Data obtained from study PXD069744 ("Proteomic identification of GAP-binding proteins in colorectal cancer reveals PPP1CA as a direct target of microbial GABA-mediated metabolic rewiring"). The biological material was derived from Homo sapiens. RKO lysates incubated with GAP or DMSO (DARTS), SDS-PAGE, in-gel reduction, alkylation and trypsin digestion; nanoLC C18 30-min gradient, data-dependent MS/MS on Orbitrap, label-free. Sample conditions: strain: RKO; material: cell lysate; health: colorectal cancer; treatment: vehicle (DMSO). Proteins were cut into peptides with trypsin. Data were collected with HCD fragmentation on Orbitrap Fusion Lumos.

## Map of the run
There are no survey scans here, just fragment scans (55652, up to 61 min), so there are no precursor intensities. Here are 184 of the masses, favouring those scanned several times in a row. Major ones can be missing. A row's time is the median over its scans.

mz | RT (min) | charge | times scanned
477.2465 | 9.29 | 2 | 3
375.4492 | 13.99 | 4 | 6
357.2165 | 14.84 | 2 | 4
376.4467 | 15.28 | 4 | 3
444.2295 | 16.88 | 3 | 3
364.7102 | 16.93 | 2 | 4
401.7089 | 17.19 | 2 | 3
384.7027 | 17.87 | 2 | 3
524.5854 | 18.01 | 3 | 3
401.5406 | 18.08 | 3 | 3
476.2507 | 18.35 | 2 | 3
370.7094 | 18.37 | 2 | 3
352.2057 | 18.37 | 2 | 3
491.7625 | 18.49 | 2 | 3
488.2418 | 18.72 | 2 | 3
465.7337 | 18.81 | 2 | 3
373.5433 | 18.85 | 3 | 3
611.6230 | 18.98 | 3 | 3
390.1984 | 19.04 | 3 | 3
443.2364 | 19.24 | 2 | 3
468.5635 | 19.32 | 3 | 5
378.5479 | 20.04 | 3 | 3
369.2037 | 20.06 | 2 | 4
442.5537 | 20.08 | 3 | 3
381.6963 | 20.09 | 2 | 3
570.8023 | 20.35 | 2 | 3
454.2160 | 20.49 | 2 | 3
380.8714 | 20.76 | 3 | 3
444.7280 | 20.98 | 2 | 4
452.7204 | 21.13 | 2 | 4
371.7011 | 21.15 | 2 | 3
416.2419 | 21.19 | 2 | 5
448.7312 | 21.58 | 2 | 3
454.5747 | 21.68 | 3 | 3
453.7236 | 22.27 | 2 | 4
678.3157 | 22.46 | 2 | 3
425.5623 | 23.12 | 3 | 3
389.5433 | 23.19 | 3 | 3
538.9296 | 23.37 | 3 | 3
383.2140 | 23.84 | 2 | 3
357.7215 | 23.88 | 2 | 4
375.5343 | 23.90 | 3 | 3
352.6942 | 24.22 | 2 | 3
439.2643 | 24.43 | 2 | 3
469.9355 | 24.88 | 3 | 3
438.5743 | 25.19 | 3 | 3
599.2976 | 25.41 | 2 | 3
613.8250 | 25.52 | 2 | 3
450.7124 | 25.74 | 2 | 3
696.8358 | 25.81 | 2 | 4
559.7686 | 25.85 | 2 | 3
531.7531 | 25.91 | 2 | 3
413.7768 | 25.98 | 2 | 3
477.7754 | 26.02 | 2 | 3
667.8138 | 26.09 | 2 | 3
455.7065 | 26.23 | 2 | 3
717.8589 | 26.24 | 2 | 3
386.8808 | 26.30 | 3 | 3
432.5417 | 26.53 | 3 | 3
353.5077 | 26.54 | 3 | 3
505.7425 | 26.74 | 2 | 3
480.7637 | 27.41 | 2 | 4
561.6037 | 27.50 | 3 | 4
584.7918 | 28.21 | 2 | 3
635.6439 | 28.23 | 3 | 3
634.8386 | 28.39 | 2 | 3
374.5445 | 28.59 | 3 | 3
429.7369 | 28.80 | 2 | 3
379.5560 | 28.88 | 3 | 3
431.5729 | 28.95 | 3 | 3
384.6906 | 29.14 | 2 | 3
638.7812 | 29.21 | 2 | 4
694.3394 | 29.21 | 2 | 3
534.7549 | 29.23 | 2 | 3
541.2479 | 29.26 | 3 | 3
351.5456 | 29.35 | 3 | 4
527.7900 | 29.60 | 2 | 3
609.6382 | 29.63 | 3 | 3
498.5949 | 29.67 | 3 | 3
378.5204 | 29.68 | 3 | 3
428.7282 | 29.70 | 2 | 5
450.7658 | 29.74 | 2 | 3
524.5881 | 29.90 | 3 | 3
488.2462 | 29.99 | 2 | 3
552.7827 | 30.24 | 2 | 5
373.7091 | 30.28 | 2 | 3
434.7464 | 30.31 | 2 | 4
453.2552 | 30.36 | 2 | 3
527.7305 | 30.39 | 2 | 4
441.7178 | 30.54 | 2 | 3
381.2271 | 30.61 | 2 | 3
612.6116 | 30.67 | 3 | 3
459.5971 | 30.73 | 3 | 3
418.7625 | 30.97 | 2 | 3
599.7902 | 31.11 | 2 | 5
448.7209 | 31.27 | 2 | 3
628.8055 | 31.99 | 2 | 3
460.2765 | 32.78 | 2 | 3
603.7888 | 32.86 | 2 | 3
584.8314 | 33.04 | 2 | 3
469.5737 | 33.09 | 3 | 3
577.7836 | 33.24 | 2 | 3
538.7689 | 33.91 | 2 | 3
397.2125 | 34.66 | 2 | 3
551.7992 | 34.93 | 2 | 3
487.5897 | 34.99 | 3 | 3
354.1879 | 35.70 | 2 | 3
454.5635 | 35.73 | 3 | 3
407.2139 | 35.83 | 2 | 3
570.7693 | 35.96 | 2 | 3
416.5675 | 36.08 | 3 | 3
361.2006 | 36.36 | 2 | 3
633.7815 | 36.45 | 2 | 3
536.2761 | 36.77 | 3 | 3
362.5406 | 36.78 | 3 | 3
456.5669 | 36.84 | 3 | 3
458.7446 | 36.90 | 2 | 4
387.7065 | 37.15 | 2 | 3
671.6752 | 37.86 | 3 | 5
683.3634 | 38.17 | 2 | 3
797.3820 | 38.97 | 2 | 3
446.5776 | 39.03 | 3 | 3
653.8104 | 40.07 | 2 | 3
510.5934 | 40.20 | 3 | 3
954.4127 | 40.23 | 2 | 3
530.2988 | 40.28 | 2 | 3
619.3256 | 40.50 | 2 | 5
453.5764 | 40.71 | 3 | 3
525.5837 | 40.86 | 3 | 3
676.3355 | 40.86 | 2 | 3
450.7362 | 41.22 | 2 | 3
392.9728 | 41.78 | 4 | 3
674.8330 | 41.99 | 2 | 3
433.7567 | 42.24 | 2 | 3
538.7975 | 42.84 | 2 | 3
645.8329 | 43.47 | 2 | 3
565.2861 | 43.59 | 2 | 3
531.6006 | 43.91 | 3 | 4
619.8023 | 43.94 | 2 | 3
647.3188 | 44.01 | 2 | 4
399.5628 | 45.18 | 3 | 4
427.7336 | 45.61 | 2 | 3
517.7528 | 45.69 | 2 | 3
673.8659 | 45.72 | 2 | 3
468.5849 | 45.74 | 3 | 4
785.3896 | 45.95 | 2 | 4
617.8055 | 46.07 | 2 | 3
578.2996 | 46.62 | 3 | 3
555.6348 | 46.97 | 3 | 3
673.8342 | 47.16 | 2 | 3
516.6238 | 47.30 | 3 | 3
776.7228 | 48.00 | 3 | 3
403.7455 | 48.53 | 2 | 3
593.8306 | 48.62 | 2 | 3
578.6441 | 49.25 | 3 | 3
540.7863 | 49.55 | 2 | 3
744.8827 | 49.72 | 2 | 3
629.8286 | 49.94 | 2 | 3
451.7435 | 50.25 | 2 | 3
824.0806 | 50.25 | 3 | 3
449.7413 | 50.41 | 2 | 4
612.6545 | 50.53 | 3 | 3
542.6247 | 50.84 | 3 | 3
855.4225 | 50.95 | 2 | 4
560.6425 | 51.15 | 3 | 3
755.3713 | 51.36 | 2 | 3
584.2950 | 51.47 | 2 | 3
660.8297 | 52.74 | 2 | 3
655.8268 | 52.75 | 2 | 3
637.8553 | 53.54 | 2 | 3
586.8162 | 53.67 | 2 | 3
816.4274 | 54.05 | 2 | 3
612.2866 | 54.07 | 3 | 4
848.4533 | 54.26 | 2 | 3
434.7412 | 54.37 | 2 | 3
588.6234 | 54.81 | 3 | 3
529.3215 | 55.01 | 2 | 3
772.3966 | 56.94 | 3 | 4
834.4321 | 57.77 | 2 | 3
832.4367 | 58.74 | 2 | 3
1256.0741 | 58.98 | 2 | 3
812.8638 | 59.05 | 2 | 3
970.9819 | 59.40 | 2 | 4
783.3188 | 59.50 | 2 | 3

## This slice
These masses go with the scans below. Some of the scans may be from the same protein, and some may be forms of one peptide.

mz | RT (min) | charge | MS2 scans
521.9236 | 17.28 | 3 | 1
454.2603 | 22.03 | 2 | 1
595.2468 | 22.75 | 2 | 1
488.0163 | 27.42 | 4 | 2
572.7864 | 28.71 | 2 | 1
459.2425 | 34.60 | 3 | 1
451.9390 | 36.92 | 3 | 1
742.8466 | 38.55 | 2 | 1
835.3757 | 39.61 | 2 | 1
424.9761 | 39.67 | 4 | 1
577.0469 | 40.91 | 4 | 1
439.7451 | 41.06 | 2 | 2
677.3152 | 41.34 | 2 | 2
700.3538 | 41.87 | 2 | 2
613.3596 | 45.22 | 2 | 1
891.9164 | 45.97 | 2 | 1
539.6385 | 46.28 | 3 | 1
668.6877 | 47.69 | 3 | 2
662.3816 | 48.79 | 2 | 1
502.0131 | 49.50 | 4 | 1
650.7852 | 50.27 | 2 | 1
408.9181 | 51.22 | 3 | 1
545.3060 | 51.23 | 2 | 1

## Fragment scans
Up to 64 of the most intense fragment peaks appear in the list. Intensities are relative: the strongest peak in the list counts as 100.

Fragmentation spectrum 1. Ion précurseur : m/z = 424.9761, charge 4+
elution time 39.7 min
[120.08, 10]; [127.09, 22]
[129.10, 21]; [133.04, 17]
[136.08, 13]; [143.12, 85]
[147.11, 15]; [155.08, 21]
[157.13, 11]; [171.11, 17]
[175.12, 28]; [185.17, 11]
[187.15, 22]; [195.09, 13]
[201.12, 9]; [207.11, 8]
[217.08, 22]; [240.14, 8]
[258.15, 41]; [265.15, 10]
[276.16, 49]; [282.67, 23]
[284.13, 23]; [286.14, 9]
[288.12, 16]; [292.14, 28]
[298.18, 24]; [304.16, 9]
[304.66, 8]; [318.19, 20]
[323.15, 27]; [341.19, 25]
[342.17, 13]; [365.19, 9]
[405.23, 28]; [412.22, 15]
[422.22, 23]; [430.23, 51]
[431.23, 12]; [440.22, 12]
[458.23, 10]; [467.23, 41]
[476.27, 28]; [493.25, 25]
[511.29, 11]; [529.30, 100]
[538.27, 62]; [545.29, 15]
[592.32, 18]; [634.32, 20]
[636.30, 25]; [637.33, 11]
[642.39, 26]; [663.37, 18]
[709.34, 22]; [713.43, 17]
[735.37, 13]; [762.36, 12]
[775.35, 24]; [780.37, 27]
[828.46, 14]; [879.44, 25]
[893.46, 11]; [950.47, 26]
Best candidate: GLGHQVATDALVAM(cam)EK 0.70
From: RNA-splicing ligase RtcB homolog (RTCB, Q9Y3I0), if the peptide is right
Labelled peaks: 147.11 -> y1, 276.16 -> y2, 634.32 -> y5, 735.37 -> y13 2+, 171.11 -> b2, 365.19 -> b4, 493.25 -> b5, 592.32 -> b6, 663.37 -> b7, 879.44 -> b9, 440.22 -> b9 2+, 950.47 -> b10, 129.10 -> y1-H2O, 258.15 -> y2-H2O, 467.23 -> b10-NH3 2+, 143.12 -> a2, 288.12 -> internal-ATD, 323.15 -> internal-GHQ, 422.22 -> internal-GHQV

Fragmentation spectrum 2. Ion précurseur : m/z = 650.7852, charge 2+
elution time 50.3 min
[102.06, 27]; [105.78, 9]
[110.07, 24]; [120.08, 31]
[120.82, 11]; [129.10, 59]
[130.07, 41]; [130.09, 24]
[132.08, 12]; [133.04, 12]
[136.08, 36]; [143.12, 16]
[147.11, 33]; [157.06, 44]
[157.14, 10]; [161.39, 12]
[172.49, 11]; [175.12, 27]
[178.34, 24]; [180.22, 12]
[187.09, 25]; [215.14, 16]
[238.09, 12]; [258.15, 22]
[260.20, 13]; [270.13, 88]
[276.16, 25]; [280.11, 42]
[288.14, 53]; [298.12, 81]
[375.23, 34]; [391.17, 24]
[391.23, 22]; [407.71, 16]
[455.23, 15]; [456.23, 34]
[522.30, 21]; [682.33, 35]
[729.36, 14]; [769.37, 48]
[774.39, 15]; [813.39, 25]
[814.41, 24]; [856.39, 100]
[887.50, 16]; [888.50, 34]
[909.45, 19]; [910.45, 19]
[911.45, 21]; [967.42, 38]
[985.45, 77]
Best candidate: EWESSC(cam)FVEK 0.99
From: Proteasome activator complex subunit 4 (PSME4, Q14997)
Labelled peaks: 147.11 -> y1, 276.16 -> y2, 375.23 -> y3, 522.30 -> y4, 682.33 -> y5, 769.37 -> y6, 856.39 -> y7, 985.45 -> y8, 129.10 -> y1-H2O, 130.09 -> y1-NH3, 258.15 -> y2-H2O, 967.42 -> y8-H2O, 298.12 -> b2-H2O, 102.06 -> a1, 288.14 -> a2, 120.08 -> F immonium, 133.04 -> C(cam) immonium

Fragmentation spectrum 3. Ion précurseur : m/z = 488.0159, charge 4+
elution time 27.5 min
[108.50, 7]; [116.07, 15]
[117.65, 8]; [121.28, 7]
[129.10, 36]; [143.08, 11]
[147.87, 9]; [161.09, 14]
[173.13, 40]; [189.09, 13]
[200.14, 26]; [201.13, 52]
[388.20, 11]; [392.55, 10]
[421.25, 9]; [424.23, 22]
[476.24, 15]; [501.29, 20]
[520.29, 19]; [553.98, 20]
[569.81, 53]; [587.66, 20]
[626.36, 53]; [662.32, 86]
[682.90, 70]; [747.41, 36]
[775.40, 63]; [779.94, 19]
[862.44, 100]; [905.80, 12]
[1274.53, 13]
Best candidate: STTTGHLIYKC(cam)GGIDK(me3)R 0.75 or STTTGHLIYK(me3)C(cam)GGIDKR 0.05
The site of the modification is ambiguous.
From: Elongation factor 1-alpha 1 (EEF1A1, P68104) (or a close relative), if the peptide is right
Labelled peaks, assuming the first: 424.23 -> y7 2+, 569.81 -> y9 2+, 626.36 -> y10 2+, 682.90 -> y11 2+, 501.29 -> y12 3+, 779.94 -> y13 2+, 520.29 -> y13 3+, 553.98 -> y14 3+, 587.66 -> y15 3+, 189.09 -> b2, 161.09 -> a2

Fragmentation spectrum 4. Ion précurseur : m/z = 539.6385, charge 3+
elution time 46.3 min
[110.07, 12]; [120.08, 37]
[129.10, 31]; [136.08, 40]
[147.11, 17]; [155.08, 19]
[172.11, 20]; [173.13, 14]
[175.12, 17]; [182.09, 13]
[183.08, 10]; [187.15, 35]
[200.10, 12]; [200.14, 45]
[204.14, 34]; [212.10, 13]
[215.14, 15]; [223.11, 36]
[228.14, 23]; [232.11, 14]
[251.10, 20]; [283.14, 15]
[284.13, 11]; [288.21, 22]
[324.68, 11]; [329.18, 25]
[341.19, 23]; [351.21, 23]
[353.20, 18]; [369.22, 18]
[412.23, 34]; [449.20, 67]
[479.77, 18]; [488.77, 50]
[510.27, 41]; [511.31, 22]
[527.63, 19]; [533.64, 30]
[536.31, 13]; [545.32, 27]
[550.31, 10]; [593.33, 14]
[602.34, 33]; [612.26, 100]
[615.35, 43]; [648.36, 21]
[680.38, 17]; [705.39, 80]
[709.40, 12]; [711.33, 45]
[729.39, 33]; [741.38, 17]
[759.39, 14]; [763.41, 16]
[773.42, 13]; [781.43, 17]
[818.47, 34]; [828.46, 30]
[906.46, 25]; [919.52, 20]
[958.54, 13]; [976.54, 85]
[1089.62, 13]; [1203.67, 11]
Best candidate: QATINIGTIGHVAHGK 0.99
From: Eukaryotic translation initiation factor 2 subunit 3 (EIF2S3, P41091) (or a close relative)
Labelled peaks: 147.11 -> y1, 204.14 -> y2, 341.19 -> y3, 412.23 -> y4, 511.31 -> y5, 648.36 -> y6, 324.68 -> y6 2+, 705.39 -> y7, 353.20 -> y7 2+, 818.47 -> y8, 919.52 -> y9, 976.54 -> y10, 488.77 -> y10 2+, 1089.62 -> y11, 545.32 -> y11 2+, 1203.67 -> y12, 602.34 -> y12 2+, 709.40 -> y14 2+, 200.10 -> b2, 129.10 -> y1-H2O, 958.54 -> y10-H2O, 479.77 -> y10-H2O 2+, 536.31 -> y11-H2O 2+, 593.33 -> y12-H2O 2+, 182.09 -> b2-H2O, 183.08 -> b2-NH3, 283.14 -> b3-H2O, 284.13 -> b3-NH3, 510.27 -> b5-H2O, 680.38 -> b7-H2O, 781.43 -> b8-H2O, 172.11 -> a2, 533.64 -> precursor-H2O 3+, 187.15 -> internal-TI-CO, 200.14 -> internal-IN-CO, 215.14 -> internal-TI, 228.14 -> internal-IN, 329.18 -> internal-TIN, 110.07 -> H immonium

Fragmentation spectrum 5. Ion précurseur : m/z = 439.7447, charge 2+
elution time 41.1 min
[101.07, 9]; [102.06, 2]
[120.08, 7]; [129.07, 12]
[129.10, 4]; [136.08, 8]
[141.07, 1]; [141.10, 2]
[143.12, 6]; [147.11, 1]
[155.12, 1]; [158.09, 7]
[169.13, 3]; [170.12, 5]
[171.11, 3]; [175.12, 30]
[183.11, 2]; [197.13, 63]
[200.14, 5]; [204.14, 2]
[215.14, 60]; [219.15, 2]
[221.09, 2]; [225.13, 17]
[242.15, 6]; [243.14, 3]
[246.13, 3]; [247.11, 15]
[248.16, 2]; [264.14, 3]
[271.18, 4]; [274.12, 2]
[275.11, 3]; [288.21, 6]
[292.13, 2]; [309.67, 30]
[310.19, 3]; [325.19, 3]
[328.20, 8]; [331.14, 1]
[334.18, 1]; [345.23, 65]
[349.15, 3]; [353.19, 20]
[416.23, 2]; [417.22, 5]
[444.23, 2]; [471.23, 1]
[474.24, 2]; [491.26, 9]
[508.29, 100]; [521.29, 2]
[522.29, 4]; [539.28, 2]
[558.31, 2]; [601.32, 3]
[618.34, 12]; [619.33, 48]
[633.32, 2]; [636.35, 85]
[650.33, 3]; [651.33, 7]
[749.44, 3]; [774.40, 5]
Best candidate: EIQYGIR 0.99
From: Branched-chain-amino-acid aminotransferase, mitochondrial (BCAT2, O15382)
Labelled peaks: 175.12 -> y1, 288.21 -> y2, 345.23 -> y3, 508.29 -> y4, 636.35 -> y5, 749.44 -> y6, 243.14 -> b2, 158.09 -> y1-NH3, 271.18 -> y2-NH3, 328.20 -> y3-NH3, 491.26 -> y4-NH3, 619.33 -> y5-NH3, 225.13 -> b2-H2O, 353.19 -> b3-H2O, 102.06 -> a1, 215.14 -> a2, 143.12 -> internal-GI-CO, 171.11 -> internal-GI, 221.09 -> internal-YG, 242.15 -> internal-IQ, 264.14 -> internal-QY-CO, 292.13 -> internal-QY, 334.18 -> internal-YGI, 349.15 -> internal-QYG, 101.07 -> Q immonium, 136.08 -> Y immonium

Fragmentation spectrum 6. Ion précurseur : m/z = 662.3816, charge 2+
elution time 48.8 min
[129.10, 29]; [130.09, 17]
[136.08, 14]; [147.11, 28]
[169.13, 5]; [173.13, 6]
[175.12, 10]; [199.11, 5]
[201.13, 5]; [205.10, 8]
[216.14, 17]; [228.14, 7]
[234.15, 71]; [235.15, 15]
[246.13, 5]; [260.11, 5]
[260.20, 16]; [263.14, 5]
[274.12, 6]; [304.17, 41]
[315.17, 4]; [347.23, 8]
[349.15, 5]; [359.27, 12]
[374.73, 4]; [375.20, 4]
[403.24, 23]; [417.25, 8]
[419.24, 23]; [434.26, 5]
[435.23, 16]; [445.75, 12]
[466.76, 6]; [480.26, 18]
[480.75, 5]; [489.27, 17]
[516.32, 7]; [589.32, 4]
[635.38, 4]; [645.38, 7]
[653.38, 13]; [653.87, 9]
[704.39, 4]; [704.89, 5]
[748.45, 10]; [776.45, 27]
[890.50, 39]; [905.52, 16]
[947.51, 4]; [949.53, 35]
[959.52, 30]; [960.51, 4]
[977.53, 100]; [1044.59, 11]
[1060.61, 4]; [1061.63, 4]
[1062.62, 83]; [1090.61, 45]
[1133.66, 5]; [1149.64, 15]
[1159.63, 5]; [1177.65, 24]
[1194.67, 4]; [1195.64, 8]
Best candidate: YVRPFLNSISK 0.99
From: 26S proteasome non-ATPase regulatory subunit 11 (PSMD11, O00231)
Labelled peaks: 147.11 -> y1, 234.15 -> y2, 347.23 -> y3, 434.26 -> y4, 905.52 -> y8, 1061.63 -> y9, 263.14 -> b2, 419.24 -> b3, 776.45 -> b6, 890.50 -> b7, 445.75 -> b7 2+, 977.53 -> b8, 489.27 -> b8 2+, 1090.61 -> b9, 1177.65 -> b10, 589.32 -> b10 2+, 129.10 -> y1-H2O, 130.09 -> y1-NH3, 216.14 -> y2-H2O, 1044.59 -> y9-NH3, 959.52 -> b8-H2O, 960.51 -> b8-NH3, 480.26 -> b8-H2O 2+, 480.75 -> b8-NH3 2+, 1159.63 -> b10-H2O, 235.15 -> a2, 949.53 -> a8, 1062.62 -> a9, 1149.64 -> a10, 653.38 -> precursor-H2O 2+, 653.87 -> precursor-NH3 2+, 173.13 -> internal-SI-CO, 201.13 -> internal-SI, 228.14 -> internal-LN, 315.17 -> internal-LNS, 136.08 -> Y immonium

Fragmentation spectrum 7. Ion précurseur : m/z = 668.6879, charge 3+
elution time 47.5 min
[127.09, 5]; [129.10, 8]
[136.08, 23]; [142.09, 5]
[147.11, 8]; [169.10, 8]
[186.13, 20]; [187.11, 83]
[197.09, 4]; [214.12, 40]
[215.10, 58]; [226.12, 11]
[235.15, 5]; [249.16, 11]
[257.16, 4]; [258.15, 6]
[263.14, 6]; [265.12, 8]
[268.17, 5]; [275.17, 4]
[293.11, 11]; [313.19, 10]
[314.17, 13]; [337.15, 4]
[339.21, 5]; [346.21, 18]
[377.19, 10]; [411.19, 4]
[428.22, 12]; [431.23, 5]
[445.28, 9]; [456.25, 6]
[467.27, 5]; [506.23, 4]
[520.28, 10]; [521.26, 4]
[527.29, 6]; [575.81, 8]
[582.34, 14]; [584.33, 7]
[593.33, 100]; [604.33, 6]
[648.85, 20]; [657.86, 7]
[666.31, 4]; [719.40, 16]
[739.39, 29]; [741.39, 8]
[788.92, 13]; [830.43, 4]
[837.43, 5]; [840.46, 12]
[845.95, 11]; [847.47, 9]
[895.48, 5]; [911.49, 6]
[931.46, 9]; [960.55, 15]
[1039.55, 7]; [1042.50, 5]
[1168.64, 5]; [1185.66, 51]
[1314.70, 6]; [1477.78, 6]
Best candidate: DVVNVYEPQLQHHVAQK 0.99
From: UDP-N-acetylhexosamine pyrophosphorylase (UAP1, Q16222)
Labelled peaks: 147.11 -> y1, 275.17 -> y2, 346.21 -> y3, 445.28 -> y4, 582.34 -> y5, 719.40 -> y6, 847.47 -> y7, 960.55 -> y8, 1185.66 -> y10, 593.33 -> y10 2+, 1314.70 -> y11, 657.86 -> y11 2+, 1477.78 -> y12, 739.39 -> y12 2+, 788.92 -> y13 2+, 845.95 -> y14 2+, 895.48 -> y15 2+, 215.10 -> b2, 314.17 -> b3, 428.22 -> b4, 527.29 -> b5, 129.10 -> y1-H2O, 257.16 -> y2-H2O, 258.15 -> y2-NH3, 830.43 -> y7-NH3, 1168.64 -> y10-NH3, 648.85 -> y11-H2O 2+, 837.43 -> y14-NH3 2+, 197.09 -> b2-H2O, 411.19 -> b4-NH3, 187.11 -> a2, 186.13 -> internal-VN-CO, 214.12 -> internal-VN, 226.12 -> internal-PQ, 235.15 -> internal-VY-CO, 263.14 -> internal-VY, 265.12 -> internal-YE-CO, 293.11 -> internal-YE, 313.19 -> internal-VVN, 339.21 -> internal-PQL, 377.19 -> internal-NVY, 467.27 -> internal-PQLQ, 506.23 -> internal-NVYE, 604.33 -> internal-PQLQH, 741.39 -> internal-PQLQHH, 136.08 -> Y immonium

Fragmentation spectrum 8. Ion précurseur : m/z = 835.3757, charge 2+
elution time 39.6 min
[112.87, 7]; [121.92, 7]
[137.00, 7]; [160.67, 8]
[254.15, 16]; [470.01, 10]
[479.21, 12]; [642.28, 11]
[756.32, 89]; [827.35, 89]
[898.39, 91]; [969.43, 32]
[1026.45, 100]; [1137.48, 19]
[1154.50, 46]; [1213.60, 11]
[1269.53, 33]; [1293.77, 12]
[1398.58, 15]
Best candidate: ASIEDQGAAAGGYC(cam)GSR 0.99
From: Neutral amino acid transporter B(0) (SLC1A5, Q15758)
Labelled peaks: 479.21 -> y4, 756.32 -> y7, 827.35 -> y8, 898.39 -> y9, 969.43 -> y10, 1026.45 -> y11, 1154.50 -> y12, 1269.53 -> y13, 1398.58 -> y14, 1137.48 -> y12-NH3, 254.15 -> b3-H2O

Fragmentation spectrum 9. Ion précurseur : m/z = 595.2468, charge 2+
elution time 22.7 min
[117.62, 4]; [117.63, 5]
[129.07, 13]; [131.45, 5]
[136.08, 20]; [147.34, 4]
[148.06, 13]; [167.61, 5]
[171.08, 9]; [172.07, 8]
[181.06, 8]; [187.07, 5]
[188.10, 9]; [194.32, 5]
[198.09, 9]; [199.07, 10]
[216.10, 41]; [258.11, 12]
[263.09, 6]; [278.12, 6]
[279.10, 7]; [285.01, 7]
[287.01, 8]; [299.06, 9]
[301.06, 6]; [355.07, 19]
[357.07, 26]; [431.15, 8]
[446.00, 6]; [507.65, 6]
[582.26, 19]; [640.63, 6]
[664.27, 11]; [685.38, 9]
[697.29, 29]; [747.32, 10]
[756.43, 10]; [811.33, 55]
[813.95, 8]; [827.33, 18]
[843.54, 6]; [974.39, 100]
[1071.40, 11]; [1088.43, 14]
Best candidate: TNYNDRYDE 0.99
From: Large ribosomal subunit protein eL8 (RPL7A, P62424)
Labelled peaks: 148.06 -> y1, 263.09 -> y2, 582.26 -> y4, 697.29 -> y5, 811.33 -> y6, 974.39 -> y7, 1088.43 -> y8, 216.10 -> b2, 1071.40 -> y8-NH3, 198.09 -> b2-H2O, 199.07 -> b2-NH3, 747.32 -> b6-NH3, 188.10 -> a2, 278.12 -> internal-NY, 279.10 -> internal-YD, 136.08 -> Y immonium

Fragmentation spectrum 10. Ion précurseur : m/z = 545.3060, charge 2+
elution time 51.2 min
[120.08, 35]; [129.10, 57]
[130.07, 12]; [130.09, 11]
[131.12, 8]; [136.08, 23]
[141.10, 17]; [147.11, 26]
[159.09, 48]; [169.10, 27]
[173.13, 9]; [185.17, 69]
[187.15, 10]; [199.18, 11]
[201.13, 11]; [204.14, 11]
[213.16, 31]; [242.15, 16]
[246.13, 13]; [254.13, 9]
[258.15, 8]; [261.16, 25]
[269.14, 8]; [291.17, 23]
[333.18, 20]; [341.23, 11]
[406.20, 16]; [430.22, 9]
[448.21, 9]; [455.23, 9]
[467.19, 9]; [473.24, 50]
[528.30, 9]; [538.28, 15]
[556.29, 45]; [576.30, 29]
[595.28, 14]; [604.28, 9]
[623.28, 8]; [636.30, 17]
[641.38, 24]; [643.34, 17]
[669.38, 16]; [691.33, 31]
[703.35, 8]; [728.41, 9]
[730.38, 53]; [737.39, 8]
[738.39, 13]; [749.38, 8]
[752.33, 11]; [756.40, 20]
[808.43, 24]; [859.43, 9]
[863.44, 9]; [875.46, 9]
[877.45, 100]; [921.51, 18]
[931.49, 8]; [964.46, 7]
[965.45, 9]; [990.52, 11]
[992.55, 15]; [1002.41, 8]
Best candidate: VLQLYPN(deam)NK 0.95
From: Peptidyl-prolyl cis-trans isomerase FKBP4 (FKBP4, Q02790)
Labelled peaks: 147.11 -> y1, 261.16 -> y2, 473.24 -> y4, 636.30 -> y5, 749.38 -> y6, 877.45 -> y7, 213.16 -> b2, 341.23 -> b3, 129.10 -> y1-H2O, 130.09 -> y1-NH3, 455.23 -> y4-H2O, 185.17 -> a2, 136.08 -> Y immonium

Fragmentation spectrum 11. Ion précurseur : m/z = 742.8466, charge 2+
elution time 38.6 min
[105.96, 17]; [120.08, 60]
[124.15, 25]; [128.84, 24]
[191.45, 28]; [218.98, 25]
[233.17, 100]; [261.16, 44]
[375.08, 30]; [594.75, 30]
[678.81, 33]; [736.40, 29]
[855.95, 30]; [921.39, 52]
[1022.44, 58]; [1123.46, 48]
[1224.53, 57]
Best candidate: LFTTTEQ(deam)DEQGSK 0.45 or LFTTTEQDEQ(deam)GSK 0.40
The site of the modification is ambiguous.
From: Inositol 1,4,5-trisphosphate-gated calcium channel ITPR3 (ITPR3, Q14573)
Labelled peaks, assuming the first: 921.39 -> y8, 1022.44 -> y9, 1224.53 -> y11, 261.16 -> b2, 233.17 -> a2, 120.08 -> F immonium

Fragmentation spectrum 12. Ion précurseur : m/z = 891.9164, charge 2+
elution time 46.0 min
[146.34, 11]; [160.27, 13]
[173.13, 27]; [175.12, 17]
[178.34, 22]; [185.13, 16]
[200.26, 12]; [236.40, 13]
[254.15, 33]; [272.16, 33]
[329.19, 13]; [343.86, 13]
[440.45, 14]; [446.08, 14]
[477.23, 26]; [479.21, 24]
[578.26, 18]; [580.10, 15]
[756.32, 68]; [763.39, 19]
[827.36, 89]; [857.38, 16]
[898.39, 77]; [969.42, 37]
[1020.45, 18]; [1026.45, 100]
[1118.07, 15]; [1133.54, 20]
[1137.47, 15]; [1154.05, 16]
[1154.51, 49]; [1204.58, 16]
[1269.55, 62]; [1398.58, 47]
Against scan 8, the neutral mass is about 113.08 Da heavier. The peaks in common include scan 8's y7, y8, y9, y10, y11, y12, y13 and y14.
Best candidate: LASIEDQGAAAGGYC(cam)GSR 0.99
From: Neutral amino acid transporter B(0) (SLC1A5, Q15758)
Labelled peaks: 175.12 -> y1, 479.21 -> y4, 756.32 -> y7, 827.36 -> y8, 898.39 -> y9, 969.42 -> y10, 1026.45 -> y11, 1154.51 -> y12, 1269.55 -> y13, 1398.58 -> y14, 185.13 -> b2, 272.16 -> b3, 1137.47 -> y12-NH3, 254.15 -> b3-H2O

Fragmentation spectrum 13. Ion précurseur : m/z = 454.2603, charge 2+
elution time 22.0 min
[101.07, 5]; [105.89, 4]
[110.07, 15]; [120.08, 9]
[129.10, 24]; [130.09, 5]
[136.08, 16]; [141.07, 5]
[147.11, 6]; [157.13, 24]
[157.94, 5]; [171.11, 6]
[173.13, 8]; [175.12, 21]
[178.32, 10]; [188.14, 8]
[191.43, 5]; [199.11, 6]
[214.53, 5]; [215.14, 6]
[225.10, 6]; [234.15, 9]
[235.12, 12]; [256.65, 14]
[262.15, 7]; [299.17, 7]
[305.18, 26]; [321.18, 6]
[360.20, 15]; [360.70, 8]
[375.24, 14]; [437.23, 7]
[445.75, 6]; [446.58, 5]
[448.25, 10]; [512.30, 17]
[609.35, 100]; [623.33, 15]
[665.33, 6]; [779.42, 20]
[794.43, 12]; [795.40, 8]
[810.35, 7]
Best candidate: LGQPHLSR 0.99
From: Eukaryotic translation initiation factor 2 subunit 3 (EIF2S3, P41091) (or a close relative)
Labelled peaks: 175.12 -> y1, 262.15 -> y2, 375.24 -> y3, 512.30 -> y4, 256.65 -> y4 2+, 609.35 -> y5, 305.18 -> y5 2+, 794.43 -> y7, 171.11 -> b2, 299.17 -> b3, 360.20 -> y6-H2O 2+, 360.70 -> y6-NH3 2+, 445.75 -> precursor-NH3 2+, 235.12 -> internal-PH, 101.07 -> Q immonium, 110.07 -> H immonium

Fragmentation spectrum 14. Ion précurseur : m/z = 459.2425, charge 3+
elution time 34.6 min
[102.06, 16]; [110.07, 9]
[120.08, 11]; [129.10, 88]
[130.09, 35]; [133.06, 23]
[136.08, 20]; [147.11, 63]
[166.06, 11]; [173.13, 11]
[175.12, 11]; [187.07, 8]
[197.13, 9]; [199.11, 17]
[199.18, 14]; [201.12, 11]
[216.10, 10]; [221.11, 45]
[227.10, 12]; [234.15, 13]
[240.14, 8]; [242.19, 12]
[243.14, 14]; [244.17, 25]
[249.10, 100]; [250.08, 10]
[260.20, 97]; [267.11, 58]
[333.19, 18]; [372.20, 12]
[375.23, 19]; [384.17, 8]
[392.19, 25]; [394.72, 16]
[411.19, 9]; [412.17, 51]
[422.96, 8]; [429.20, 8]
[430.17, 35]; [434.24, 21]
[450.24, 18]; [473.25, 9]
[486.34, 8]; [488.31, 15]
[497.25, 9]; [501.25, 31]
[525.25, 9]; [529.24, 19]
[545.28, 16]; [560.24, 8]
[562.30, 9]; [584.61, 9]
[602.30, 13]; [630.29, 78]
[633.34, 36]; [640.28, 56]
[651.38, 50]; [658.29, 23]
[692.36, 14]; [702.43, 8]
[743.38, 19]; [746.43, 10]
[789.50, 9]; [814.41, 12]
Best candidate: TRNEELAQTWK 0.99
From: Nuclear protein localization protein 4 homolog (NPLOC4, Q8TAT6)
Labelled peaks: 147.11 -> y1, 333.19 -> y2, 434.24 -> y3, 562.30 -> y4, 633.34 -> y5, 746.43 -> y6, 372.20 -> b3, 501.25 -> b4, 630.29 -> b5, 743.38 -> b6, 814.41 -> b7, 129.10 -> y1-H2O, 130.09 -> y1-NH3, 545.28 -> y4-NH3, 602.30 -> a5, 529.24 -> internal-RNEE, 102.06 -> E immonium

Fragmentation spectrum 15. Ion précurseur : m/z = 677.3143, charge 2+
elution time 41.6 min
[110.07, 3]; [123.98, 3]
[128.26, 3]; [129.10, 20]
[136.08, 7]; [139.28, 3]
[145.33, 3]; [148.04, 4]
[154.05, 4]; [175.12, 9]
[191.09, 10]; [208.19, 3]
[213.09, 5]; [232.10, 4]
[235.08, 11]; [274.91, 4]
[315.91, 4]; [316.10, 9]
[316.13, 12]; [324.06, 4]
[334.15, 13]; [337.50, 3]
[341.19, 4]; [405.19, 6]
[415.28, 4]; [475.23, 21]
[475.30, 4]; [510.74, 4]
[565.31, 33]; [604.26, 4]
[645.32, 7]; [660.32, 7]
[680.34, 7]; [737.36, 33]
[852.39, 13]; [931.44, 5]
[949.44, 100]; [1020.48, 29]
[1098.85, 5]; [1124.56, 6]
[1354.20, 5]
Best candidate: VSM(ox)APDGN(deam)GGLYR 0.99
From: UDP-N-acetylhexosamine pyrophosphorylase (UAP1, Q16222)
Labelled peaks: 175.12 -> y1, 565.31 -> y5, 680.34 -> y6, 737.36 -> y7, 852.39 -> y8, 949.44 -> y9, 475.23 -> y9 2+, 1020.48 -> y10, 510.74 -> y10 2+, 334.15 -> b3, 405.19 -> b4, 931.44 -> y9-H2O, 316.13 -> b3-H2O, 341.19 -> b4-CH4SO, 645.32 -> precursor-CH4SO 2+, 213.09 -> internal-PD, 235.08 -> internal-SM(ox), 136.08 -> Y immonium

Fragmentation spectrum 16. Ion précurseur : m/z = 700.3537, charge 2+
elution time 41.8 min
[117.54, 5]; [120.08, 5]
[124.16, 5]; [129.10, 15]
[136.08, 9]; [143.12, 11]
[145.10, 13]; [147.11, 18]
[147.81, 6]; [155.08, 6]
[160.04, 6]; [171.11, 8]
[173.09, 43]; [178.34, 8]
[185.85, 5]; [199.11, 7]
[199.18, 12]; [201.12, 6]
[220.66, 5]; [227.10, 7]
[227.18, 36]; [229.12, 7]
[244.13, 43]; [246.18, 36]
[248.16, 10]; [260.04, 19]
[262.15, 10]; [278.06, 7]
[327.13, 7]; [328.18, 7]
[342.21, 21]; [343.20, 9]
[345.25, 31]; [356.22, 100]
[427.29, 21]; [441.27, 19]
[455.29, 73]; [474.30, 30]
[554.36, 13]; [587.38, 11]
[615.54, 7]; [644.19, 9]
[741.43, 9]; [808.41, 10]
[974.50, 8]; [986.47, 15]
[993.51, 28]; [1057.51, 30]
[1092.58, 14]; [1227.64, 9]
Best candidate: TAAVANSM(ox)NYLTK 0.90
From: UDP-glucose:glycoprotein glucosyltransferase 1 (UGGT1, Q9NYU2)
Labelled peaks: 147.11 -> y1, 248.16 -> y2, 986.47 -> y8, 1057.51 -> y9, 173.09 -> b2, 244.13 -> b3, 343.20 -> b4, 129.10 -> y1-H2O, 993.51 -> y9-CH4SO, 1092.58 -> y10-CH4SO, 155.08 -> b2-H2O, 145.10 -> a2, 136.08 -> Y immonium

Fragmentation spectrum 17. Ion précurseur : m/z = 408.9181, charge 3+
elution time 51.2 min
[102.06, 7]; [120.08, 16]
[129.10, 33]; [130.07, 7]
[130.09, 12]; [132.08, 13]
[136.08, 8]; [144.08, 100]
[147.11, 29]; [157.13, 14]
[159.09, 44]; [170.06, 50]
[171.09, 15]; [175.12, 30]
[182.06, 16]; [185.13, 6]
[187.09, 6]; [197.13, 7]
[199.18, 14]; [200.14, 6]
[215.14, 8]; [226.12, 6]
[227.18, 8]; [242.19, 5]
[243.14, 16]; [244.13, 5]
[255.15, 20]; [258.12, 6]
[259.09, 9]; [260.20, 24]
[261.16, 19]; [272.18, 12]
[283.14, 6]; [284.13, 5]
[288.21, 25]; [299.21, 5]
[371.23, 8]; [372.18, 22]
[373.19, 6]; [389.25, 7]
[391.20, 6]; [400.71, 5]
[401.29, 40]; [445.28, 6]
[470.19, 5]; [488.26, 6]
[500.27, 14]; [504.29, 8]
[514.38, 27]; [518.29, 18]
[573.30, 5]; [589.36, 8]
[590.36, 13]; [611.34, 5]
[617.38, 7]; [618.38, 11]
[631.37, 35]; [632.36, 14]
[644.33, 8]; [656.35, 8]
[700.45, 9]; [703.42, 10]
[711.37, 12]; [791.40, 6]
Best candidate: KLGPEGELLIR 0.99
From: Neutral amino acid transporter B(0) (SLC1A5, Q15758)
Labelled peaks: 175.12 -> y1, 288.21 -> y2, 401.29 -> y3, 514.38 -> y4, 700.45 -> y6, 242.19 -> b2, 299.21 -> b3, 711.37 -> b7, 102.06 -> E immonium

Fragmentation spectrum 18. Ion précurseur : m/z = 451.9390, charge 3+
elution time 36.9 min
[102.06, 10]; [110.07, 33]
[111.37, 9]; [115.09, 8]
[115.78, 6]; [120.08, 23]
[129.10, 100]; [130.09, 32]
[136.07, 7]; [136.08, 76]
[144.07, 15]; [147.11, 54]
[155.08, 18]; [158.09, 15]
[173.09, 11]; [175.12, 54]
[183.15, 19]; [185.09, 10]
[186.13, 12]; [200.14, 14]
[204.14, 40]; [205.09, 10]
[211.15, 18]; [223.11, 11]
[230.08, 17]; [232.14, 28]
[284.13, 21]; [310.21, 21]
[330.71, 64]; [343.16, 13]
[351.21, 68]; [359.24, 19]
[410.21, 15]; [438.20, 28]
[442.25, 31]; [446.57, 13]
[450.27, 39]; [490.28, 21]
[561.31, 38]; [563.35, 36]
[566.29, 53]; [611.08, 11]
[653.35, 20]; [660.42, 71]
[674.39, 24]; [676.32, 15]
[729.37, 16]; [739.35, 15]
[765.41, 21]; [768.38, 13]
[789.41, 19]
Best candidate: KKPGPGEPLVFGK 0.99
From: Branched-chain-amino-acid aminotransferase, mitochondrial (BCAT2, O15382)
Labelled peaks: 147.11 -> y1, 204.14 -> y2, 351.21 -> y3, 450.27 -> y4, 563.35 -> y5, 660.42 -> y6, 330.71 -> y6 2+, 129.10 -> b2 2+, 130.09 -> y1-NH3, 186.13 -> y2-H2O, 284.13 -> internal-PGE, 310.21 -> internal-PLV, 438.20 -> internal-PGPGE, 102.06 -> E immonium, 120.08 -> F immonium

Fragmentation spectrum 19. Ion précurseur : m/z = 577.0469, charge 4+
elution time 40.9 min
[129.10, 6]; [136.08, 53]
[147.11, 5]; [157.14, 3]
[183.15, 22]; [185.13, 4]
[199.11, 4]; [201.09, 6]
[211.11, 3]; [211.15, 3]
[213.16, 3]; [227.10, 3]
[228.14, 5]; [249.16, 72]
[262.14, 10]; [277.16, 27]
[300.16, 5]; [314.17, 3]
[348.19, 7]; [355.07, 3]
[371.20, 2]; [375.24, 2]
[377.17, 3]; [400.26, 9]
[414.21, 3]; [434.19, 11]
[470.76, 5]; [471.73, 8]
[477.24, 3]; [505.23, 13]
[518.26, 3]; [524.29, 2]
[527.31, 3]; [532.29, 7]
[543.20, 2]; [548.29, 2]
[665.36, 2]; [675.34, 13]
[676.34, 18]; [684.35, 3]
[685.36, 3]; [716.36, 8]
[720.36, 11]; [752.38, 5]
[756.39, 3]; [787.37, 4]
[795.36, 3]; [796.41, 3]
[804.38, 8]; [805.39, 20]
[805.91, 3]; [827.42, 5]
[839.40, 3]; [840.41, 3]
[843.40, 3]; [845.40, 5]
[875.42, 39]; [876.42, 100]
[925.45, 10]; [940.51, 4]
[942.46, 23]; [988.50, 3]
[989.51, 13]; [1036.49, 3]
Best candidate: no peptide assigned

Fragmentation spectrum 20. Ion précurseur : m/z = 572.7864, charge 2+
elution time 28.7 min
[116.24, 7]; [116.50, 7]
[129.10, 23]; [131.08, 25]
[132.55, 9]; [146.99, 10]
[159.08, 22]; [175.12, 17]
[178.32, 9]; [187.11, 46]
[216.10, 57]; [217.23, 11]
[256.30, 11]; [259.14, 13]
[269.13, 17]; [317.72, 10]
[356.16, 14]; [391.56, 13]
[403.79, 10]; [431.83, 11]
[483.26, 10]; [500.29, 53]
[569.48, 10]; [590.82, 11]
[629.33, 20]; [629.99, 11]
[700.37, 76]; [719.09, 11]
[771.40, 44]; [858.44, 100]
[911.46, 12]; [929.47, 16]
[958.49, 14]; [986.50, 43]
Best candidate: SAGASAAEPLDR 0.99
From: Inositol 1,4,5-trisphosphate-gated calcium channel ITPR3 (ITPR3, Q14573)
Labelled peaks: 175.12 -> y1, 500.29 -> y4, 629.33 -> y5, 700.37 -> y6, 771.40 -> y7, 858.44 -> y8, 929.47 -> y9, 986.50 -> y10, 159.08 -> b2, 216.10 -> b3, 483.26 -> y4-NH3, 911.46 -> y9-H2O, 269.13 -> b4-H2O, 356.16 -> b5-H2O, 131.08 -> a2

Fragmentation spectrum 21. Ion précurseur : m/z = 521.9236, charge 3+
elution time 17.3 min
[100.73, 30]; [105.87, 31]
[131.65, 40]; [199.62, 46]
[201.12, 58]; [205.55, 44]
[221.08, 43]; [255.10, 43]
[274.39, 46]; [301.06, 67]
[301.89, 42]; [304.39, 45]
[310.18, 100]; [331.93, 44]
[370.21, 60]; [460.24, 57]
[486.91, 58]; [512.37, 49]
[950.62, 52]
Best candidate: unknown

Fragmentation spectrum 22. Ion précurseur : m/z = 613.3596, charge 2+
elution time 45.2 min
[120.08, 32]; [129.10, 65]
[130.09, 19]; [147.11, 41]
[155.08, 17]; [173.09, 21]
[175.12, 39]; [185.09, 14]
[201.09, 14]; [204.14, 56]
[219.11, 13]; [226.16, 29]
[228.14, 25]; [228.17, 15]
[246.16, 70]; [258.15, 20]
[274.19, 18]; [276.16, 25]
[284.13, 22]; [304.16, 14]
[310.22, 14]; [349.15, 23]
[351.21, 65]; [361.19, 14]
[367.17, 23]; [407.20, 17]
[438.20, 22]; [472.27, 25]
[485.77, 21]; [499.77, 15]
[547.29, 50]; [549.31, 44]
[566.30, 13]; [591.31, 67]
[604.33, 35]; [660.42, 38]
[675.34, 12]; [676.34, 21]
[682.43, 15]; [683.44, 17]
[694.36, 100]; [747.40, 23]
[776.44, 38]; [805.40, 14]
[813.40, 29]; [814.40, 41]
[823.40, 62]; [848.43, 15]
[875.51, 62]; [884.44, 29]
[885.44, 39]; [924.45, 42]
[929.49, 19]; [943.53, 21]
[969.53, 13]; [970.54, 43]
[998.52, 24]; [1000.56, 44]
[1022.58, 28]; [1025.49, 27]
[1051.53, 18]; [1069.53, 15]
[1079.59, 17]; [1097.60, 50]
Compared with scan 18, this peptide measures about 128.09 Da lighter. Recurring here: scan 18's y1, y2, y3 and y6.
Best candidate: KPGPGEPLVFGK 0.90
From: Branched-chain-amino-acid aminotransferase, mitochondrial (BCAT2, O15382)
Labelled peaks: 147.11 -> y1, 204.14 -> y2, 351.21 -> y3, 660.42 -> y6, 943.53 -> y9, 472.27 -> y9 2+, 1000.56 -> y10, 1097.60 -> y11, 549.31 -> y11 2+, 226.16 -> b2, 566.30 -> b6, 776.44 -> b8, 875.51 -> b9, 1022.58 -> b10, 1079.59 -> b11, 129.10 -> y1-H2O, 130.09 -> y1-NH3, 284.13 -> internal-PGE, 310.22 -> internal-PLV, 438.20 -> internal-PGPGE, 120.08 -> F immonium
Probably co-isolated: EATTEFSVDAR (2+, m/z 613.29): 175.12 -> y1, 201.09 -> b2, 246.16 -> y2, 361.19 -> y3, 547.29 -> y5, 694.36 -> y6, 823.40 -> y7, 924.45 -> y8, 1025.49 -> y9

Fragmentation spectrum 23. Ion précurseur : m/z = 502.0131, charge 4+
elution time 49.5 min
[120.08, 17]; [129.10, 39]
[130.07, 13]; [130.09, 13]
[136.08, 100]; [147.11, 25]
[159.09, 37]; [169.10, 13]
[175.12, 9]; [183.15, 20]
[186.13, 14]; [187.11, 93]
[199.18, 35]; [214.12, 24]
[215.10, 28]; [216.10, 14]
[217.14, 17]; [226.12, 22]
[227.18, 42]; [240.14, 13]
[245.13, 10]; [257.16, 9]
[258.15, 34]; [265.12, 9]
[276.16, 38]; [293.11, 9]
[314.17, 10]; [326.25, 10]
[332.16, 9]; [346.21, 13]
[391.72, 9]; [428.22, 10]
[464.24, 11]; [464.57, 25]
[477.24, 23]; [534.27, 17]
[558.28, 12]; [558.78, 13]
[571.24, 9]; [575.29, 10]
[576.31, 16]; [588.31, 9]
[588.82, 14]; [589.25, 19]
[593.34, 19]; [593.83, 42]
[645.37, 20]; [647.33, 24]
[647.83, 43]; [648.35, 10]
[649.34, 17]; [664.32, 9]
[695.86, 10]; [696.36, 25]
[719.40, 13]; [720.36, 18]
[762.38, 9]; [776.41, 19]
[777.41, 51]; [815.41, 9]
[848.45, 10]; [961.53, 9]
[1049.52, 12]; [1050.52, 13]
Relative to scan 7, this peptide measures about 0.98 Da heavier. The peaks in common include that scan's b2, b3, b4, y1, y3 and y6. Shifted by that mass, divided by the ion's charge: that scan's y7 to 848.45, y8 to 961.53, y10 2+ to 593.83.
Best candidate: DVVNVYEPQLQ(deam)HHVAQK 0.95
From: UDP-N-acetylhexosamine pyrophosphorylase (UAP1, Q16222)
Labelled peaks: 147.11 -> y1, 346.21 -> y3, 719.40 -> y6, 848.45 -> y7, 961.53 -> y8, 593.83 -> y10 2+, 215.10 -> b2, 314.17 -> b3, 428.22 -> b4, 129.10 -> y1-H2O, 130.09 -> y1-NH3, 257.16 -> y2-H2O, 258.15 -> y2-NH3, 649.34 -> y11-H2O 2+, 187.11 -> a2, 136.08 -> Y immonium

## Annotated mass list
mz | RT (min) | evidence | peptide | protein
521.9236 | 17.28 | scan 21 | unknown | -
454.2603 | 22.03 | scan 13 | LGQPHLSR | EIF2S3 (or a close relative)
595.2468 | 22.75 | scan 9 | TNYNDRYDE | RPL7A
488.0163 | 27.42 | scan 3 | STTTGHLIYKC(cam)GGIDK(me3)R (uncertain) | EEF1A1 (or a close relative), if the peptide is right
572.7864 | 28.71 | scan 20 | SAGASAAEPLDR | ITPR3
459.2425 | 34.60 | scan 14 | TRNEELAQTWK | NPLOC4
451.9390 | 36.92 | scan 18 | KKPGPGEPLVFGK | BCAT2
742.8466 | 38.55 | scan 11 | LFTTTEQ(deam)DEQGSK (site uncertain) | ITPR3
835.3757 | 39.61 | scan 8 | ASIEDQGAAAGGYC(cam)GSR | SLC1A5
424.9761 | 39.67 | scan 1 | GLGHQVATDALVAM(cam)EK (uncertain) | RTCB, if the peptide is right
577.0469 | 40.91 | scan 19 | unknown | -
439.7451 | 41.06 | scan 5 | EIQYGIR | BCAT2
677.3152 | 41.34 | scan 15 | VSM(ox)APDGN(deam)GGLYR | UAP1
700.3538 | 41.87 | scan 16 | TAAVANSM(ox)NYLTK | UGGT1
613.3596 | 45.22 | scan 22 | KPGPGEPLVFGK | BCAT2
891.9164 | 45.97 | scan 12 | LASIEDQGAAAGGYC(cam)GSR | SLC1A5
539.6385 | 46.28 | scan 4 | QATINIGTIGHVAHGK | EIF2S3 (or a close relative)
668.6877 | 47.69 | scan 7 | DVVNVYEPQLQHHVAQK | UAP1
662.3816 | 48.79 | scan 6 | YVRPFLNSISK | PSMD11
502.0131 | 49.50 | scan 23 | DVVNVYEPQLQ(deam)HHVAQK | UAP1
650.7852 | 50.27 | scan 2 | EWESSC(cam)FVEK | PSME4
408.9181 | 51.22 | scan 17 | KLGPEGELLIR | SLC1A5
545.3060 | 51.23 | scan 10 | VLQLYPN(deam)NK | FKBP4

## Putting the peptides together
- Scans 4 and 13: 2 peptides of Eukaryotic translation initiation factor 2 subunit 3 (EIF2S3, P41091). These scans cover residues 10-17 and 39-54 of its 472 residues. Each could also come from a close relative.
- Scans 5, 18 and 22: 3 peptides of Branched-chain-amino-acid aminotransferase, mitochondrial (BCAT2, O15382). These scans cover residues 47-59 and 378-384 of its 392 residues.
- Scans 7, 15 and 23: 2 peptides of UDP-N-acetylhexosamine pyrophosphorylase (UAP1, Q16222). These scans cover residues 216-228 and 340-356 of its 522 residues.
- Scans 8, 12 and 17: 3 peptides of Neutral amino acid transporter B(0) (SLC1A5, Q15758). These scans cover residues 25-42 and 247-257 of its 541 residues.
- Scans 11 and 20: 2 peptides of Inositol 1,4,5-trisphosphate-gated calcium channel ITPR3 (ITPR3, Q14573). These scans cover residues 942-953 and 2155-2167 of its 2671 residues.